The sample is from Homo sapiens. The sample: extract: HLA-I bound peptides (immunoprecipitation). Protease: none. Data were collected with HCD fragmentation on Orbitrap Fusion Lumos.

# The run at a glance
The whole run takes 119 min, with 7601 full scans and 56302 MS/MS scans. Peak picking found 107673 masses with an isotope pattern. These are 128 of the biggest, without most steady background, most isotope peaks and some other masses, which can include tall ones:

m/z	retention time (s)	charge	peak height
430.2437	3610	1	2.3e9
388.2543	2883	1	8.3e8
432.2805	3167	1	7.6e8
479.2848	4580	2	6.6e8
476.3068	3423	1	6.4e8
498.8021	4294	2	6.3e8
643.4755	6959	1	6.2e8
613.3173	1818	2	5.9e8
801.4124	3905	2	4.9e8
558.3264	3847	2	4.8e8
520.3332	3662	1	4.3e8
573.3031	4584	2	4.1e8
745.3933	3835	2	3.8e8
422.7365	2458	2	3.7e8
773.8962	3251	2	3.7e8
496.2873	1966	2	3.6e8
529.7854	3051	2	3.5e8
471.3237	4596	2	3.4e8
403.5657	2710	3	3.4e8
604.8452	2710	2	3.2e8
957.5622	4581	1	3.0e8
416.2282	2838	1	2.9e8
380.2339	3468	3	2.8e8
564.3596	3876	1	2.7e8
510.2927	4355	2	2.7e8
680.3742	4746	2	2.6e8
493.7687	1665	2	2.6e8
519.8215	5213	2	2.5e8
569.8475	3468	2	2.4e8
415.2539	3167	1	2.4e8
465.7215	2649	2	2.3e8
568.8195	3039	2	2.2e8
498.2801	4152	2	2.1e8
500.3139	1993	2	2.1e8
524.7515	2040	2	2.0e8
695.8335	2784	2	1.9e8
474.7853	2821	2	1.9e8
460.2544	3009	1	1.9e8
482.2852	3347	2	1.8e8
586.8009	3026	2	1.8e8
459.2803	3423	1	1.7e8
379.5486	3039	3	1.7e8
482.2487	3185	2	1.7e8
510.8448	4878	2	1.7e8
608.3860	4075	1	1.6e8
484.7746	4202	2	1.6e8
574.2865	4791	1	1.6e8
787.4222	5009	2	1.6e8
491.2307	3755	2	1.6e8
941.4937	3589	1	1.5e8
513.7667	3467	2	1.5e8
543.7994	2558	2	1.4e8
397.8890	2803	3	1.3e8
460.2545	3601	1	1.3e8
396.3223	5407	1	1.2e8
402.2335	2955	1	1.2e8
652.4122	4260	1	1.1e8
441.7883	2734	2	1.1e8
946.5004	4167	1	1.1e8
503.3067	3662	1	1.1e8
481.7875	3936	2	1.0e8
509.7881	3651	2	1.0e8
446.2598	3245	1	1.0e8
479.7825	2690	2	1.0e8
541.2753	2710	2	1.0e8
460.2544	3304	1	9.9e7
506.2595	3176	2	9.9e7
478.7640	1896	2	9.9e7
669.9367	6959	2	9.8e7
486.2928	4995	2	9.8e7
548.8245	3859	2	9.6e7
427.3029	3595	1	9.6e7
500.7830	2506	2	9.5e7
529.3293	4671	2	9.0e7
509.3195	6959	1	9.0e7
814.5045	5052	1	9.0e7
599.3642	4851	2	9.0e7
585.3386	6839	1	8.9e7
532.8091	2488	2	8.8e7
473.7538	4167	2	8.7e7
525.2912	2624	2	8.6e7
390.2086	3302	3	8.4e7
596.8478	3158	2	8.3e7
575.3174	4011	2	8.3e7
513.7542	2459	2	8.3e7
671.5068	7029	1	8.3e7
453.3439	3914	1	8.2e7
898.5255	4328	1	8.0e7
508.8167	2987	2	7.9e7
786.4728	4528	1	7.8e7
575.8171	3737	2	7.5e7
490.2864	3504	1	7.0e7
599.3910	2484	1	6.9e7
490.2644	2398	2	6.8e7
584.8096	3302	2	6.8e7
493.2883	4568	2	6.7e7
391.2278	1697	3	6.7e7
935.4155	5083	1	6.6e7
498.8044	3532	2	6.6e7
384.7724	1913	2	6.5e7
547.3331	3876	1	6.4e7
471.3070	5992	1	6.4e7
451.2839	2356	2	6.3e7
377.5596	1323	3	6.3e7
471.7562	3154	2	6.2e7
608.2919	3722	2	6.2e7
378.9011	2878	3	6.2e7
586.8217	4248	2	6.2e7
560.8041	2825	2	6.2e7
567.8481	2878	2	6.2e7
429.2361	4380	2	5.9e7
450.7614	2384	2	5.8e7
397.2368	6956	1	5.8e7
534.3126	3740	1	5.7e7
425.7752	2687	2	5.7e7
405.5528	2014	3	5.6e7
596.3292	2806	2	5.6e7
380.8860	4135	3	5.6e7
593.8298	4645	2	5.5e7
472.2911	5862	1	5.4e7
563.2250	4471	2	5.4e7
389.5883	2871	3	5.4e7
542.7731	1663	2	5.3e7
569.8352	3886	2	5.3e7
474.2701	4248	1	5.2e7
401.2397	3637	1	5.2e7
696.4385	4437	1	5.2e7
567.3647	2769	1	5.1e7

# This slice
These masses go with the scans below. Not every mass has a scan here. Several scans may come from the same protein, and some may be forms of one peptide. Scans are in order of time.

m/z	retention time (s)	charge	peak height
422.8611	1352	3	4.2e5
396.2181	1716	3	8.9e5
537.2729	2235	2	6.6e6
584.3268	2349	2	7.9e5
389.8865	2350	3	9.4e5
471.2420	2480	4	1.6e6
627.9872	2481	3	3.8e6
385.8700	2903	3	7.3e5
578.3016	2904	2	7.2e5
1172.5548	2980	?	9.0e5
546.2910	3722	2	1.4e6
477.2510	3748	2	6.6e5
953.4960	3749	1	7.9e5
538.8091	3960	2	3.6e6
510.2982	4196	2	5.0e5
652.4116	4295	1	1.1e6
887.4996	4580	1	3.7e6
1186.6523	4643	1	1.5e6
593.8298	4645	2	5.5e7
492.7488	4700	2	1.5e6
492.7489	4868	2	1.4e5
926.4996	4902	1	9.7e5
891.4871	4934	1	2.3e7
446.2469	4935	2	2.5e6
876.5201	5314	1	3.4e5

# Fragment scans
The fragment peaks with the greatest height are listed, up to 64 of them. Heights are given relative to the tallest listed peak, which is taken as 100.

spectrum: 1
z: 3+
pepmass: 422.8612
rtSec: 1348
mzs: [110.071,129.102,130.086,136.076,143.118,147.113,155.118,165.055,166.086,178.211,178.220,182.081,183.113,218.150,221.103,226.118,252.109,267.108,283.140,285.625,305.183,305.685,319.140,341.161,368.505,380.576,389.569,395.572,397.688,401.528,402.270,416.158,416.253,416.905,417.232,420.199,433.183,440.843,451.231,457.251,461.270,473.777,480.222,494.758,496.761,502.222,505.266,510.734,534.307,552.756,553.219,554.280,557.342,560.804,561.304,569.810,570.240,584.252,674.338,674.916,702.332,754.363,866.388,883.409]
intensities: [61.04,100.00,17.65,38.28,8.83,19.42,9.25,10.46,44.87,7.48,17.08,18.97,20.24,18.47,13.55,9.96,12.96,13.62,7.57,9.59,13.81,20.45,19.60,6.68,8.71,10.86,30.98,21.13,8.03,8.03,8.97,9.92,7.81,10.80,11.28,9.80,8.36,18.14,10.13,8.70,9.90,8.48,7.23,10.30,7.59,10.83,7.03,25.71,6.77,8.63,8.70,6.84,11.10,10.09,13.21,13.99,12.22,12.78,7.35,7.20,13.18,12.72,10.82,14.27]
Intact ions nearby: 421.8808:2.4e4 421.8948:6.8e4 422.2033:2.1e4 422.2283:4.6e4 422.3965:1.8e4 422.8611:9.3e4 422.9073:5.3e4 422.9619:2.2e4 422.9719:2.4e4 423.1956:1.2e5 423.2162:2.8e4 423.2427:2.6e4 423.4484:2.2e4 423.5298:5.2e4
Peptide: VM[+15.9949]HEALHNHY, confident
Source protein: Immunoglobulin gamma-1 heavy chain (P0DOX5) (or a close relative)
Ion assignments:
immonium H	110.071
immonium Y	136.076
y8^2	510.734
b2-CH4SO	183.113
y2	319.140
y1	182.081
y7	883.409
b5	584.252
y6	754.363
y4	570.240
y8-NH3^2	502.222
y7-NH3	866.388
internal HEAL	451.231
y3-NH3	416.158
y4^2	285.625
y4-NH3	553.219
y3	433.183
p-CH4SO^3	401.528

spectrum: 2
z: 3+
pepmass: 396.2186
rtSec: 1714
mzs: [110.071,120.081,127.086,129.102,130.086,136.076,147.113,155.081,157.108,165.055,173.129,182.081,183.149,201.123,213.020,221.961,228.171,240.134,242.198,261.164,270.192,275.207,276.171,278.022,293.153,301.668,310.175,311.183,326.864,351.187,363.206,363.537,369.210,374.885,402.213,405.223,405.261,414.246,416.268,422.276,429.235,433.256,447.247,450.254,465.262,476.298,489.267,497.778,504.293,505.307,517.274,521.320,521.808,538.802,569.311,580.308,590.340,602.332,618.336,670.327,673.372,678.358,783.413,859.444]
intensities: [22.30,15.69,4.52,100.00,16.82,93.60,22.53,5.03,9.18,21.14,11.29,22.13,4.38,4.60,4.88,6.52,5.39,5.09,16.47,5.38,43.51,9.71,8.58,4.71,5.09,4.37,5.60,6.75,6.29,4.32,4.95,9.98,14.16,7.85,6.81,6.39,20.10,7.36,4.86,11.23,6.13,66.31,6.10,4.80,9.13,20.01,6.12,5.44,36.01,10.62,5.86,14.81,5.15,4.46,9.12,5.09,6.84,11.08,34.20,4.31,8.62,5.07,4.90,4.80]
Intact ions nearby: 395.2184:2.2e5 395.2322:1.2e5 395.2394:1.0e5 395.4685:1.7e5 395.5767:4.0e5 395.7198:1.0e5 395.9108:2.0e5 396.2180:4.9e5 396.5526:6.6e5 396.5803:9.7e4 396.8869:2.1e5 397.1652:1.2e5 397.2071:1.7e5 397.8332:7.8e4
Peptide: RIYANM[+15.9949]FKK, confident
Source protein: Peptidyl-prolyl cis-trans isomerase FKBP5 (FKBP5, Q13451)
Ion assignments:
y1-H2O	129.102
immonium Y	136.076
b3	433.256
b2	270.192
b4	504.293
b5	618.336
y1	147.113
a3	405.261
a4	476.298
y1-NH3	130.086
a2	242.198
immonium F	120.081
y3	422.276
y2	275.207
y4	569.311
internal FK	276.171
p-CH4SO^3	374.885
a5	590.340
b2-NH3^2	127.086

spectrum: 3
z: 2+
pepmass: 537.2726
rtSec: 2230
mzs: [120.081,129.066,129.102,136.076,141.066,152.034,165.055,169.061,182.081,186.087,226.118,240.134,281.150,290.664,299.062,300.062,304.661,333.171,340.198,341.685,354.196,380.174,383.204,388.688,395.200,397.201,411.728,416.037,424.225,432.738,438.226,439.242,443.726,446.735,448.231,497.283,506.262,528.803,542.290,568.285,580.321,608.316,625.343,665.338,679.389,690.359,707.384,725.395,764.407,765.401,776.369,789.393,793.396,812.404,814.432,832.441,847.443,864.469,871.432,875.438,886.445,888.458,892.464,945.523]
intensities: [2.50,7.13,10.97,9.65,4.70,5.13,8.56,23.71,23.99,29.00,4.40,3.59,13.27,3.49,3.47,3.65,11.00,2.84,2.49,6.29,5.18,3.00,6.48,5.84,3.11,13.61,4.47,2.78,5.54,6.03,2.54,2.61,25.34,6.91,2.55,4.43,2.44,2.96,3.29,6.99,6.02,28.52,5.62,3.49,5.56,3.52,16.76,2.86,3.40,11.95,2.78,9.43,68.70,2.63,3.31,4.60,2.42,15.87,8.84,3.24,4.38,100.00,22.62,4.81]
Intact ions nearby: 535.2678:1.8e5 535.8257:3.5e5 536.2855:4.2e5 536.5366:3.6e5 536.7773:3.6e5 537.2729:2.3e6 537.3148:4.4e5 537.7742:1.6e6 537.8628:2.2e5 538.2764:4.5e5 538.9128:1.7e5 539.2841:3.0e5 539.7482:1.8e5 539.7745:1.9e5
Peptide: GQPREPQVY, confident
Source protein: Immunoglobulin gamma-1 heavy chain (P0DOX5) (or a close relative)
Ion assignments:
y7	888.458
b7	793.396
b2	186.087
internal PREPQ	608.316
y1	182.081
b2-NH3	169.061
b8	892.464
internal PREPQV	707.384
a8	864.469
b7^2	397.201
y2	281.150
a7	765.401
immonium Y	136.076
y7-NH3	871.432
b5	568.285
b8^2	446.735
internal PRE	383.204
b7-NH3^2	388.688
internal QP	226.118
b6	665.338
b8-NH3	875.438
b6^2	333.171
b7-NH3	776.369
b4	439.242
b8-NH3^2	438.226
y4	506.262

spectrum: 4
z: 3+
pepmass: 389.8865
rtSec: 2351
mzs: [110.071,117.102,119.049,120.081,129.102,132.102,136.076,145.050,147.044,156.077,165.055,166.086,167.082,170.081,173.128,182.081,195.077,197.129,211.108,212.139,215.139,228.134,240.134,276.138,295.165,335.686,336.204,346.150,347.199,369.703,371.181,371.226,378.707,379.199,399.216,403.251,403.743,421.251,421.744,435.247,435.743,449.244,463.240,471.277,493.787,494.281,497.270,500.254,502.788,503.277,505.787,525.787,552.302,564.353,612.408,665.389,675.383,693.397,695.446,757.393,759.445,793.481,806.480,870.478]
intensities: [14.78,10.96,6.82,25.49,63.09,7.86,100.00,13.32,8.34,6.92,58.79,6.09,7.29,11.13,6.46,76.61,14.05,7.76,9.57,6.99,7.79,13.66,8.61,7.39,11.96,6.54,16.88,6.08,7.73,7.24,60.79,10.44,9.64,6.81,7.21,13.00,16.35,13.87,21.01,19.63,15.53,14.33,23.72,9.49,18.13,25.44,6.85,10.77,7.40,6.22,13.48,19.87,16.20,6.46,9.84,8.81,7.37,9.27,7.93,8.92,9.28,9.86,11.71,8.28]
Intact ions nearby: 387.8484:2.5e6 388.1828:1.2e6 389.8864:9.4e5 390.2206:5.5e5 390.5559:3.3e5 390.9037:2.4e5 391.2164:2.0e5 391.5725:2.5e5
Peptide: VQM[+15.9949]KIKELY, confident
Source protein: E3 SUMO-protein ligase PIAS1 (PIAS1, O75925) (or a close relative)
Ion assignments:
immonium Y	136.076
y1	182.081
y8-H2O^2	525.787
b8^2	493.787
y4	552.302
b2	228.134
y2	295.165
internal IKE	371.226
y6	793.481
b2-NH3	211.108
y5	665.389

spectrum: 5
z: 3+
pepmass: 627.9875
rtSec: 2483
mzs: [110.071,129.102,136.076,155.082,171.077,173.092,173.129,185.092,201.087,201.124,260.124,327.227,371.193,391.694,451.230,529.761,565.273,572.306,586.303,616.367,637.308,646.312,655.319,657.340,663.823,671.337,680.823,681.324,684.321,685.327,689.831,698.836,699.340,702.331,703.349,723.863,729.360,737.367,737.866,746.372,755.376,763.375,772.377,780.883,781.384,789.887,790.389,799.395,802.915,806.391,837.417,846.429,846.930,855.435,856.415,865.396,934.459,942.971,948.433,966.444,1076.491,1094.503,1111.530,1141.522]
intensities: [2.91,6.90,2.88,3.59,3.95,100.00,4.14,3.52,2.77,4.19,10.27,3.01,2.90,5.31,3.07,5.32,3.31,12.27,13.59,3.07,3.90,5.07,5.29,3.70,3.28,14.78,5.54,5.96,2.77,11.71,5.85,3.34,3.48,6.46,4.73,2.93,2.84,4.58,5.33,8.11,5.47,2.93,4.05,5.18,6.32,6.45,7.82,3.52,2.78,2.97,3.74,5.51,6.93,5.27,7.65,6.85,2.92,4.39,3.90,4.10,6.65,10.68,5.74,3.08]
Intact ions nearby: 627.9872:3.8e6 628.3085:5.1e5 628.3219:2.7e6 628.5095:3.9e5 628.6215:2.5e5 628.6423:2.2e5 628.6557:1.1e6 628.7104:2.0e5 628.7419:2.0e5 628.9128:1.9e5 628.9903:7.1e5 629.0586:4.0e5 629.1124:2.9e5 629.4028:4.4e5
Peptide: EALHNHYTQKSLSLSPG, confident
Source protein: Immunoglobulin gamma-1 heavy chain (P0DOX5)
Ion assignments:
y2	173.092
b9	1094.503
y3	260.124
b13-H2O^2	746.372
b15-H2O^2+i	846.930
b7	865.396
b9-H2O	1076.491
b6	702.331
b15-H2O^2	846.429
b13^2	755.376
b11^2	655.319
b15^2	855.435
b11-H2O^2	646.312
b12-NH3^2	703.349
internal SL	201.124
internal SL-CO	173.129
b8	966.444
b8-H2O	948.433
y2-H2O	155.082
internal SP	185.092
b5	565.273
b4	451.230
immonium H	110.071
immonium Y	136.076
b14-H2O^2	802.915
b2	201.087
b6-H2O	684.321

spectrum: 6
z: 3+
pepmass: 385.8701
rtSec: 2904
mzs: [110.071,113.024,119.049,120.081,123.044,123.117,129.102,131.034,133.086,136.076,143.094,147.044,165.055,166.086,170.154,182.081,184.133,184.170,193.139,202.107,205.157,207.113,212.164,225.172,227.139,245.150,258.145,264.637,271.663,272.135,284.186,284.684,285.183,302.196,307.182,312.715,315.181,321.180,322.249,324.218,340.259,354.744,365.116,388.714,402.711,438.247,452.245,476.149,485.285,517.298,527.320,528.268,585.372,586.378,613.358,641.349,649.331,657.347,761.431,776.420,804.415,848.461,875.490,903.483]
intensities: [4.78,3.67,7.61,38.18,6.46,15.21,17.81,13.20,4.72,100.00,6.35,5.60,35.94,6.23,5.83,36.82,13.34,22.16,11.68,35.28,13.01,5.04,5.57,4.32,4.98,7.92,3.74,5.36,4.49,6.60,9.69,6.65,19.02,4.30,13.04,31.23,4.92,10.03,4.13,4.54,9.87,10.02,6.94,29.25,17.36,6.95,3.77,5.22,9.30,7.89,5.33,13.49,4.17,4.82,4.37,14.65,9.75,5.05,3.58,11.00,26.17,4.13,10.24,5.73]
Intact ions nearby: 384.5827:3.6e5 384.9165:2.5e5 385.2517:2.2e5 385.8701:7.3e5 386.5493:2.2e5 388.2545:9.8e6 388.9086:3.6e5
Peptide: FSHRIYVAY, confident
Source protein: Dolichyl-diphosphooligosaccharide--protein glycosyltransferase subunit STT3A (STT3A, P46977)
Ion assignments:
immonium Y	136.076
immonium F	120.081
y1	182.081
b6	804.415
b6^2	402.711
b5	641.349
b4	528.268
a6	776.420
a7	875.490
b5^2	321.180
b7	903.483
b4^2	264.637
a2	207.113
immonium H	110.071
a5	613.358
b7^2	452.245

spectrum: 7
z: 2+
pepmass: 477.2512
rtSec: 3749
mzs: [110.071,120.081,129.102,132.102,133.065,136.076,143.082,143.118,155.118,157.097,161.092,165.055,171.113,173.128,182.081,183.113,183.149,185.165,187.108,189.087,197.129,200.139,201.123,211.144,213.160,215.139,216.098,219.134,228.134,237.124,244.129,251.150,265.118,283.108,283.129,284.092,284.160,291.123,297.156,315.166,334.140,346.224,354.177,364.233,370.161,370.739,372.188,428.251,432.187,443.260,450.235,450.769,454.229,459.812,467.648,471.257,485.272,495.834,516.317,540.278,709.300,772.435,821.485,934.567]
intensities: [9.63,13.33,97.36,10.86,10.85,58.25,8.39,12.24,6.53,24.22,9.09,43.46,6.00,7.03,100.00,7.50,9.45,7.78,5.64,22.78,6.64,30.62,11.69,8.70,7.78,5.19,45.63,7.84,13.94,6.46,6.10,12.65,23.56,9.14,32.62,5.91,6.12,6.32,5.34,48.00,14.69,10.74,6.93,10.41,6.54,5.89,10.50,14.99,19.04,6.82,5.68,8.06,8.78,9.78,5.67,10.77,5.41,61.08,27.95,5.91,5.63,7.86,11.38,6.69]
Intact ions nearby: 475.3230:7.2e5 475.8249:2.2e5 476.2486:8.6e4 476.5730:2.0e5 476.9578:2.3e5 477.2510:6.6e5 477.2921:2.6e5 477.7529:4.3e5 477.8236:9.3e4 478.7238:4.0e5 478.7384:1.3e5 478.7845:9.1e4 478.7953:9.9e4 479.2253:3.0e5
Peptide: GVSQVLSTY, confident
Source protein: Dolichyl-diphosphooligosaccharide--protein glycosyltransferase subunit STT3A (STT3A, P46977)
Ion assignments:
y1	182.081
a2	129.102
immonium Y	136.076
internal VSQ	315.166
y2	283.129
b2	157.097
y2-H2O	265.118
internal SQVL	428.251
b5	471.257
b4	372.188
b5-NH3	454.229
b4-H2O	354.177
a5	443.260
y3	370.161
b3	244.129
internal VSQ-H2O	297.156

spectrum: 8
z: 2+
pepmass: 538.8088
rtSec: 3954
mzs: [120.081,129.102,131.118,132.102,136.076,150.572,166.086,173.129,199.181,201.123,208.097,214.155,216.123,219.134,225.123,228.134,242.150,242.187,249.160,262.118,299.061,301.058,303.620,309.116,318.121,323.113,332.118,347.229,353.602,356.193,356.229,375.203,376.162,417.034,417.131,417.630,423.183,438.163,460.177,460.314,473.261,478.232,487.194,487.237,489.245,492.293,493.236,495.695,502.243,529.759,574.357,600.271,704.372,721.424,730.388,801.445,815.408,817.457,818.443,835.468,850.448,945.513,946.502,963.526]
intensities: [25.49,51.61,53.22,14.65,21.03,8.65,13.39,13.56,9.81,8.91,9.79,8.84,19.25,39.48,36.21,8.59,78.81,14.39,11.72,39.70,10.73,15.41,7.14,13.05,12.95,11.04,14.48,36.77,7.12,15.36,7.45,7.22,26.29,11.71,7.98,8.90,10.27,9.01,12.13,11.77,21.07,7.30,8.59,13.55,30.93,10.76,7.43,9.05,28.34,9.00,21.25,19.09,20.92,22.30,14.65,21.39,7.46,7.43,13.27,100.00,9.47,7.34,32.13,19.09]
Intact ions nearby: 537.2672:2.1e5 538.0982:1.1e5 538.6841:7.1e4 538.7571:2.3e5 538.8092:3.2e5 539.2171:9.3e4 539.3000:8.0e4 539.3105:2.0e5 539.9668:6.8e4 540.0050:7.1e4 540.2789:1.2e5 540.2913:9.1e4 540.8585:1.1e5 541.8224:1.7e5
Peptide: LQNFNLKSL, confident
Source protein: Cytochrome P450 2C9 (CYP2C9, P11712) (or a close relative)
Ion assignments:
y7	835.468
b2	242.150
internal NF	262.118
y2	219.134
y3	347.229
b2-NH3	225.123
y8-NH3	946.502
internal NFNL	489.245
internal NFN	376.162
immonium F	120.081
y6	721.424
y5	574.357
b8^2	473.261
y8	963.526
b3	356.193
y1	132.102
b6	730.388
internal LK	242.187
y7-NH3	818.443
y4	460.314
y2-H2O	201.123
a2	214.155
internal NL	228.134
internal NLK	356.229
y7-H2O	817.457
b8	945.513
internal FNL	375.203

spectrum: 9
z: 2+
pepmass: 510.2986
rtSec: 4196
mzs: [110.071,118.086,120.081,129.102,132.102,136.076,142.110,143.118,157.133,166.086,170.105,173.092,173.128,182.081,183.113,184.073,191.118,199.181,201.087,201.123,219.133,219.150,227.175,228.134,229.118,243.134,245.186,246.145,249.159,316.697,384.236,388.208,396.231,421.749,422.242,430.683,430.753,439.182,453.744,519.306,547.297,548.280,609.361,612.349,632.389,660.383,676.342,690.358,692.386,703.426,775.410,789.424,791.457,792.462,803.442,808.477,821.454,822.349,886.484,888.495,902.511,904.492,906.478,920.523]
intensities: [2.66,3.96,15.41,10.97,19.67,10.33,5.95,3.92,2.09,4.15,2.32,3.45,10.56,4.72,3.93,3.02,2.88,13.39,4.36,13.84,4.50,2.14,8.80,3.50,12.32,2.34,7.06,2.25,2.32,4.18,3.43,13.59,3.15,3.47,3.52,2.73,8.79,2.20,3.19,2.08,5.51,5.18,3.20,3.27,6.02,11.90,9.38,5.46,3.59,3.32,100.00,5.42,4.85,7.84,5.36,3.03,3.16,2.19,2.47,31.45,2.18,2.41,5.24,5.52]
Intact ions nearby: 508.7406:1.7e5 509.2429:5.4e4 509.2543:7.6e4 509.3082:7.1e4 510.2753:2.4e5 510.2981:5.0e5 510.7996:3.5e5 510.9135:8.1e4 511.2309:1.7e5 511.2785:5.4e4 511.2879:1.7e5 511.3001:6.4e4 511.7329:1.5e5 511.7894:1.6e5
Peptide: VQRYIDLL, likely / VQRYIDLI, unlikely
Source protein: Cytochrome P450 2C9 (CYP2C9, P11712) (or a close relative)
Ion assignments under the best match:
b6	775.410
b7	888.495
y1	132.102
internal ID-CO	201.123
b6^2	388.208
internal ID	229.118
b5	660.383
immonium Y	136.076
y2-H2O	227.175
y6	792.462
y2	245.186
a5	632.389
y7	920.523
b4	547.297
internal RYID	548.280
b2	228.134
b3	384.236
y7-H2O	902.511
a4	519.306

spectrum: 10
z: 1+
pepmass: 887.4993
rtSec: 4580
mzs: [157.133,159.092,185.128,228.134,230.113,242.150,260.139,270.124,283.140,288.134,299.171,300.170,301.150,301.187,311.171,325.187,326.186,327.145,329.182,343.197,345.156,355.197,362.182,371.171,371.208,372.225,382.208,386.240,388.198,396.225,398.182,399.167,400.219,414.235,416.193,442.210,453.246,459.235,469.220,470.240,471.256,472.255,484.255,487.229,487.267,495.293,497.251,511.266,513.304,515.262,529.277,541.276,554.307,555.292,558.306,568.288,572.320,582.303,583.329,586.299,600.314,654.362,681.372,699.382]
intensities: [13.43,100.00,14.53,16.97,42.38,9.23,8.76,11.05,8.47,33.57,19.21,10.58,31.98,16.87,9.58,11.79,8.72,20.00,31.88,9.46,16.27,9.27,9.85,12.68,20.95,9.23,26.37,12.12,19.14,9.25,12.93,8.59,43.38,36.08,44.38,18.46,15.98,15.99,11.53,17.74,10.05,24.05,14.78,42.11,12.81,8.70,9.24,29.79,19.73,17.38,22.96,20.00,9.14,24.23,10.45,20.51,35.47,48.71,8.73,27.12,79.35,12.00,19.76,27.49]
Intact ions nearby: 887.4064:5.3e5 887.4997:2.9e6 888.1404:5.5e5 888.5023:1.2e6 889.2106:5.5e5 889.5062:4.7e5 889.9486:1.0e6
Peptide: AASWAIVAV, likely / AIWTGAVAV, unlikely / WTGAVAVLA, unlikely
Ion assignments under the best match:
immonium W	159.092
b6	600.314
b6-H2O	582.303
b4	416.193
b3	230.113
b5	487.229
a6	572.320
b7	699.382
internal WAI	371.208
internal ASW-H2O	327.145
b7-H2O	681.372
a4	388.198
internal ASW	345.156
a5	459.235
b4-H2O	398.182
b5-H2O	469.220

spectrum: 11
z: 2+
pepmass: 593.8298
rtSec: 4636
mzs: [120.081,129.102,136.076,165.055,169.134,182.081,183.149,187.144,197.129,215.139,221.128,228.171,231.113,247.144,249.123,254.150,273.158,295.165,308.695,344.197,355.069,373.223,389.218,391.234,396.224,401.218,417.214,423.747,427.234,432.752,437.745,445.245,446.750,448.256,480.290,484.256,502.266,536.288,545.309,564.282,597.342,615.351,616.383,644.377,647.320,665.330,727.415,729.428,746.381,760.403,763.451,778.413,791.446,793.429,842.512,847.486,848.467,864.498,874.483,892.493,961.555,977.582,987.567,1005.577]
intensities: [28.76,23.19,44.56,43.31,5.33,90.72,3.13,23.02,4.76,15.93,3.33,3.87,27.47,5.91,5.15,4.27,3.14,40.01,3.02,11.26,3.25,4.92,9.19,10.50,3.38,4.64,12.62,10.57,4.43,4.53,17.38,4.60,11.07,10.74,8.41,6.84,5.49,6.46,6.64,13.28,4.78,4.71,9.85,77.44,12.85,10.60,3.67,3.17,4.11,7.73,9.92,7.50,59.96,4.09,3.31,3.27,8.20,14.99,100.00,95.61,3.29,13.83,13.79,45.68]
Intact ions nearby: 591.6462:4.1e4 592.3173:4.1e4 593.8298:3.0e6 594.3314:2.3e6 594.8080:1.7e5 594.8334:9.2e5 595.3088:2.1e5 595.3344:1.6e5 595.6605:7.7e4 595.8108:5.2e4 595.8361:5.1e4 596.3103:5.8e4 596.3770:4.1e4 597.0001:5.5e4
Peptide: KVYGPVFTLY, confident
Source protein: Cytochrome P450 2C9 (CYP2C9, P11712)
Ion assignments:
b8-H2O	874.483
b8	892.493
y1	182.081
b6	644.377
b7	791.446
b9	1005.577
immonium Y	136.076
y2	295.165
immonium F	120.081
internal FT-H2O	231.113
internal TL-CO	187.144
b8-H2O^2	437.745
internal TL	215.139
a8	864.498
a9	977.582
b9-H2O	987.567
internal VYGP	417.214
internal PVF	344.197
b8^2	446.750
b4	448.256
b3	391.234
a7	763.451
a6	616.383
y7-H2O	778.413
b5	545.309
internal VF	247.144
internal PV-CO	169.134
internal FT	249.123
b3-H2O	373.223
internal PV	197.129
internal GPVF	401.218
internal PVFT	445.245
internal GPV	254.150
b2	228.171
b7^2	396.224
internal FT-CO	221.128
b5^2	273.158

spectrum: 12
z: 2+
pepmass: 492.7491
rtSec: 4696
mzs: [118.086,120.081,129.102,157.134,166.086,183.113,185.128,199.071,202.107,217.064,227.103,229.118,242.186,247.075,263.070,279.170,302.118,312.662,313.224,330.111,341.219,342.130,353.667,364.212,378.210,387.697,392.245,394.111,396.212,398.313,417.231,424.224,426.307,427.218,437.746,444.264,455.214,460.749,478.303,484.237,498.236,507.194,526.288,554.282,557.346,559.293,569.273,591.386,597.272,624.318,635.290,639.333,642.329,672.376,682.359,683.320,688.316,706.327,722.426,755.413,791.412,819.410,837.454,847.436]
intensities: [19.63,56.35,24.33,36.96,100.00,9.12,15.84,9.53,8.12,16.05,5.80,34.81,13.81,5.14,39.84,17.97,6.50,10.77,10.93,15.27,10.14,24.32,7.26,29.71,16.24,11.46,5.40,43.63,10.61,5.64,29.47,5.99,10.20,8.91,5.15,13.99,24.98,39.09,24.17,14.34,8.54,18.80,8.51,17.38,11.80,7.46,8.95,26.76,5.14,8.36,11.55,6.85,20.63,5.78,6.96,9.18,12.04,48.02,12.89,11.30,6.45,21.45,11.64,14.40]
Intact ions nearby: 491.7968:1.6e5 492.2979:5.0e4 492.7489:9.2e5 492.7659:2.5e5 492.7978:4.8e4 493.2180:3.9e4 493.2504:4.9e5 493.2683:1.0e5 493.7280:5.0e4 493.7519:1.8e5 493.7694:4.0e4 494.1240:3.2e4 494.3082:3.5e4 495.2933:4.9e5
Peptide: M[+15.9949]DMLKALF, confident
Source protein: Transmembrane protein 176A (TMEM176A, Q96HP8)
Ion assignments:
y1	166.086
immonium F	120.081
b6	706.327
b3	394.111
b2	263.070
p-CH4SO^2	460.749
internal AL-CO	157.134
y5	591.386
y4	478.303
b7	819.410
b6-CH4SO	642.329
b4	507.194
y2	279.170
internal AL	185.128
b3-CH4SO	330.111
p-NH3^2	484.237
internal MLKA	444.264
internal LK	242.186
y6	722.426
b6-H2O	688.316
y7	837.454
b5	635.290
b7-CH4SO	755.413
internal LKA	313.224
internal LKAL	426.307
b2-CH4SO	199.071
b6^2	353.667
a7	791.412
internal DM	247.075

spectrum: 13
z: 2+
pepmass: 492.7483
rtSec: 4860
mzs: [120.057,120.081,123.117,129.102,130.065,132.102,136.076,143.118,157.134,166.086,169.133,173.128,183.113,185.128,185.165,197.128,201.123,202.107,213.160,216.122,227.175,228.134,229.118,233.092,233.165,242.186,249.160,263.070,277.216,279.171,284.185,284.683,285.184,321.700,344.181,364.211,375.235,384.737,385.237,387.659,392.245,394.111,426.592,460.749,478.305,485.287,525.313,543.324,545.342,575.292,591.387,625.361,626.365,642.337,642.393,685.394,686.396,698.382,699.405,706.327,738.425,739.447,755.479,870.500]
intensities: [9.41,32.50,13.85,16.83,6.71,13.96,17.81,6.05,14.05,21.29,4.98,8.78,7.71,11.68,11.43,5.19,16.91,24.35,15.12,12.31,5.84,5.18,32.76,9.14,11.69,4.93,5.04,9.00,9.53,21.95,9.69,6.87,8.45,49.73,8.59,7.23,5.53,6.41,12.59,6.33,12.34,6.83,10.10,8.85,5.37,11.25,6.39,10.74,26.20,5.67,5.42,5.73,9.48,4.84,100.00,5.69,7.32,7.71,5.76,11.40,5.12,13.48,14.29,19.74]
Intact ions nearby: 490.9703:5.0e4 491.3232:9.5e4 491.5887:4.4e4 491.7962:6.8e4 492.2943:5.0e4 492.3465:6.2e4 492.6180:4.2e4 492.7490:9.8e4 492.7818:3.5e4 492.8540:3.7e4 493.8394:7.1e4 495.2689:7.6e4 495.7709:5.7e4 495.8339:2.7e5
The same precursor as scan 12, but 3 min later. The peaks in common include scan 12's b2, b3, b6, y1, y2, y4 and y5.
Peptide: M[+15.9949]DMLKALF, possible / MDM[+15.9949]LKALF, unlikely
Source protein: Transmembrane protein 176A (TMEM176A, Q96HP8)
Ion assignments under the best match:
immonium F	120.081
y2	279.171
y1	166.086
b6	706.327
b2	263.070
p-CH4SO^2	460.749
b3	394.111
y5	591.387
y4	478.305

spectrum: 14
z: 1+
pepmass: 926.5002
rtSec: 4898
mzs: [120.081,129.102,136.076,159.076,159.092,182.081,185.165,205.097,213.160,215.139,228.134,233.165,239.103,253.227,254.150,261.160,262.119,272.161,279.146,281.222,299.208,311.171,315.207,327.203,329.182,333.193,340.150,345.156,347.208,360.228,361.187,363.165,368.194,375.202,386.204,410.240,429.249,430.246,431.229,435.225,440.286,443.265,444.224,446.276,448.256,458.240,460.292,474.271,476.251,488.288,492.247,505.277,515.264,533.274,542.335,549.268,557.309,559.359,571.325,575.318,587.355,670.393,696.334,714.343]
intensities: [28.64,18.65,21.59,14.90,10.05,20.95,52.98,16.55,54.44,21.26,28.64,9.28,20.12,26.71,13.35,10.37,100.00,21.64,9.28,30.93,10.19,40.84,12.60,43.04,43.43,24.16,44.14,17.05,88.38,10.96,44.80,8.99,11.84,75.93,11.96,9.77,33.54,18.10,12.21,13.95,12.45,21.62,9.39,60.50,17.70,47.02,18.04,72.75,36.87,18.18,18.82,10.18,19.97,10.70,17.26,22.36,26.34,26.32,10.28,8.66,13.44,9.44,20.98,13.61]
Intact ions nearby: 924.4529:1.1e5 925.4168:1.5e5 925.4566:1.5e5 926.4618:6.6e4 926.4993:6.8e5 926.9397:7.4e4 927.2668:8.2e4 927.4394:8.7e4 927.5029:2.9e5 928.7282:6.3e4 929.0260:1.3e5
Peptide: VIFGGLTGY, confident
Source protein: Dolichyl-diphosphooligosaccharide--protein glycosyltransferase subunit STT3A (STT3A, P46977)
Ion assignments:
internal FGG	262.119
internal IFGG	375.202
b5	474.271
a5	446.276
b2	213.160
a2	185.165
y3	340.150
internal GGLT	329.182
immonium F	120.081
internal GGL	228.134
a6	559.359
y6-H2O	549.268
internal GLT	272.161
immonium Y	136.076
y7-H2O	696.334
y1	182.081
y2	239.103
y5-H2O	492.247
y4-H2O	435.225
y7	714.343
b6	587.355
internal GLT-H2O	254.150
b3	360.228
b7-H2O	670.393

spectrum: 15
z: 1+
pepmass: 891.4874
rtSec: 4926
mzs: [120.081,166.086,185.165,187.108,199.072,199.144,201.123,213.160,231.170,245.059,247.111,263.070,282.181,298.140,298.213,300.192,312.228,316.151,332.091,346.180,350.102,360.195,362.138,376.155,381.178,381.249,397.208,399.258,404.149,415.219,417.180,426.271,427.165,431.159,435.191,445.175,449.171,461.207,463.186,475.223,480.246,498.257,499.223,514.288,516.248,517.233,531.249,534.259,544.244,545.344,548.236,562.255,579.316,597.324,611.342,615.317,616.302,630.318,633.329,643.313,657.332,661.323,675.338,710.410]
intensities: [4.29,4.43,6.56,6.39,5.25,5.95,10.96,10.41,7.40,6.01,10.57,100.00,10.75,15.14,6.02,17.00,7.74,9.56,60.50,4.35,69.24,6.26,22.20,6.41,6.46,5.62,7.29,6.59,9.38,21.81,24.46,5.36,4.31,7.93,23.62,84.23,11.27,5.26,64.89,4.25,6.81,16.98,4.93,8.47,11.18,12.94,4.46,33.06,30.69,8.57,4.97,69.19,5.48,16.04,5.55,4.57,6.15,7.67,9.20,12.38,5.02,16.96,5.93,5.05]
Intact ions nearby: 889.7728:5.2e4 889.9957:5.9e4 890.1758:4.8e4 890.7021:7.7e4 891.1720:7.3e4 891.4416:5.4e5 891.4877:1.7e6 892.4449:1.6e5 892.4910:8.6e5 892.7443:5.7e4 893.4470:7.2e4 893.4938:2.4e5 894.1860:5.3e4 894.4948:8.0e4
Peptide: M[+15.9949]DSLVVLV, probable
Source protein: Cytochrome P450 2C9 (CYP2C9, P11712)
Ion assignments:
b2	263.070
b4-H2O	445.175
b3	350.102
b5	562.255
b4	463.186
a5	534.259
b5-H2O	544.244
a4	435.191
internal DSLV	415.219
internal SLV	300.192
b5-CH4SO	498.257
b6	661.323
b6-CH4SO	597.324
internal DSL-H2O	298.140
b6-H2O	643.313
internal SL	201.123
internal SLV-H2O	282.181
y2-H2O	213.160
internal DSL	316.151
a6	633.329
y3-H2O	312.228
y2	231.170
internal SLVV	399.258
internal VV	199.144
b2-CH4SO	199.072
b7-CH4SO	710.410

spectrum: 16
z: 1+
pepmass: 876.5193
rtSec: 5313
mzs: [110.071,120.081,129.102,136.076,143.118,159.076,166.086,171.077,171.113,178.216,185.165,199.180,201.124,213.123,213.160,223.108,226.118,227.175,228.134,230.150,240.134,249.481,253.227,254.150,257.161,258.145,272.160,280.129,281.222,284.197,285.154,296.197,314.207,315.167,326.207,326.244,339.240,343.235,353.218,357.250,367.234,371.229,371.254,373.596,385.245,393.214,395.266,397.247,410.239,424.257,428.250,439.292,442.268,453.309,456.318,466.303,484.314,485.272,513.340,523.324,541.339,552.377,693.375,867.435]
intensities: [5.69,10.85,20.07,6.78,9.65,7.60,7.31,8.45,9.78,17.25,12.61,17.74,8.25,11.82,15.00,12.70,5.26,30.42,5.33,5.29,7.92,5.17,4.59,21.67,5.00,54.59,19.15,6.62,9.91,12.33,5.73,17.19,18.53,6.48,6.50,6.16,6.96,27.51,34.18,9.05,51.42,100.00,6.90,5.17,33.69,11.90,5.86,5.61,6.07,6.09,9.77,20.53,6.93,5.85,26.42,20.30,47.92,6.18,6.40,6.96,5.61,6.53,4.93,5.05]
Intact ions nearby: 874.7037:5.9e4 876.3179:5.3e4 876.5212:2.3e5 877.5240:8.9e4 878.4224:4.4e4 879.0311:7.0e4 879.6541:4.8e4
Peptide: ILSAVLGGF, confident
Source protein: Transmembrane protein 176A (TMEM176A, Q96HP8)
Ion assignments:
internal LSAV	371.229
internal SAV	258.145
b4-H2O	367.234
b5	484.314
b4	385.245
b2	227.175
a5	456.318
internal LSA-H2O	254.150
b5-H2O	466.303
internal LSA	272.160
b3	314.207
a2	199.180
y2	223.108
internal AVL	284.197
y4	393.214
immonium F	120.081
a4	357.250
internal SAV-H2O	240.134
y1	166.086
y3	280.129
internal LGG	228.134

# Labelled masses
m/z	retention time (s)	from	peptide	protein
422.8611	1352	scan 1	VM[+15.9949]HEALHNHY	Immunoglobulin gamma-1 heavy chain (P0DOX5) (or a close relative)
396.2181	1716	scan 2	RIYANM[+15.9949]FKK	FKBP5
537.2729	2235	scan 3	GQPREPQVY	Immunoglobulin gamma-1 heavy chain (P0DOX5) (or a close relative)
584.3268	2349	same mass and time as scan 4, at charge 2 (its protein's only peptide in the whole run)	VQM[+15.9949]KIKELY	PIAS1 (or a close relative) (rests on one peptide)
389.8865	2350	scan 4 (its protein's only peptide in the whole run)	VQM[+15.9949]KIKELY	PIAS1 (or a close relative) (rests on one peptide)
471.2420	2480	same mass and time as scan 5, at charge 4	EALHNHYTQKSLSLSPG	Immunoglobulin gamma-1 heavy chain (P0DOX5)
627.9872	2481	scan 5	EALHNHYTQKSLSLSPG	Immunoglobulin gamma-1 heavy chain (P0DOX5)
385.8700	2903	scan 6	FSHRIYVAY	STT3A
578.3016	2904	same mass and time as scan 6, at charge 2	FSHRIYVAY	STT3A
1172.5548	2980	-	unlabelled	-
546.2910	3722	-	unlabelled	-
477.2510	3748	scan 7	GVSQVLSTY	STT3A
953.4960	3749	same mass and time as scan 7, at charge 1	GVSQVLSTY	STT3A
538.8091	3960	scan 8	LQNFNLKSL	CYP2C9 (or a close relative)
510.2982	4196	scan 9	VQRYIDLL (I or L uncertain)	CYP2C9 (or a close relative)
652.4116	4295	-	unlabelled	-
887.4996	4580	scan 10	AASWAIVAV (uncertain)	-
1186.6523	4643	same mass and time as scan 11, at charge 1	KVYGPVFTLY	CYP2C9
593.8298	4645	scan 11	KVYGPVFTLY	CYP2C9
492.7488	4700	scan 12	M[+15.9949]DMLKALF	TMEM176A
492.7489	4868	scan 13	M[+15.9949]DMLKALF (site uncertain)	TMEM176A
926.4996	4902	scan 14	VIFGGLTGY	STT3A
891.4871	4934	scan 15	M[+15.9949]DSLVVLV	CYP2C9
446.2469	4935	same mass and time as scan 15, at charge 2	M[+15.9949]DSLVVLV	CYP2C9
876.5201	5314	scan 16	ILSAVLGGF	TMEM176A

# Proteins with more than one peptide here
- Scans 1, 3 and 5: 3 peptides of Immunoglobulin gamma-1 heavy chain (P0DOX5). These scans cover residues 343-351 and 429-448 of its 449 residues. 2 of the peptides could also come from a close relative.
- Scans 6, 7 and 14: 3 peptides of Dolichyl-diphosphooligosaccharide--protein glycosyltransferase subunit STT3A (STT3A, P46977). These scans cover residues 232-240, 421-429 and 580-588 of its 705 residues.
- Scans 8, 9, 11 and 15: 4 peptides of Cytochrome P450 2C9 (CYP2C9, P11712). These scans cover residues 1-8, 59-68, 355-362 and 453-461 of its 490 residues. 2 of the peptides could also come from a close relative.
- Scans 12, 13 and 16: 2 peptides of Transmembrane protein 176A (TMEM176A, Q96HP8). These scans cover residues 66-74 and 181-188 of its 235 residues.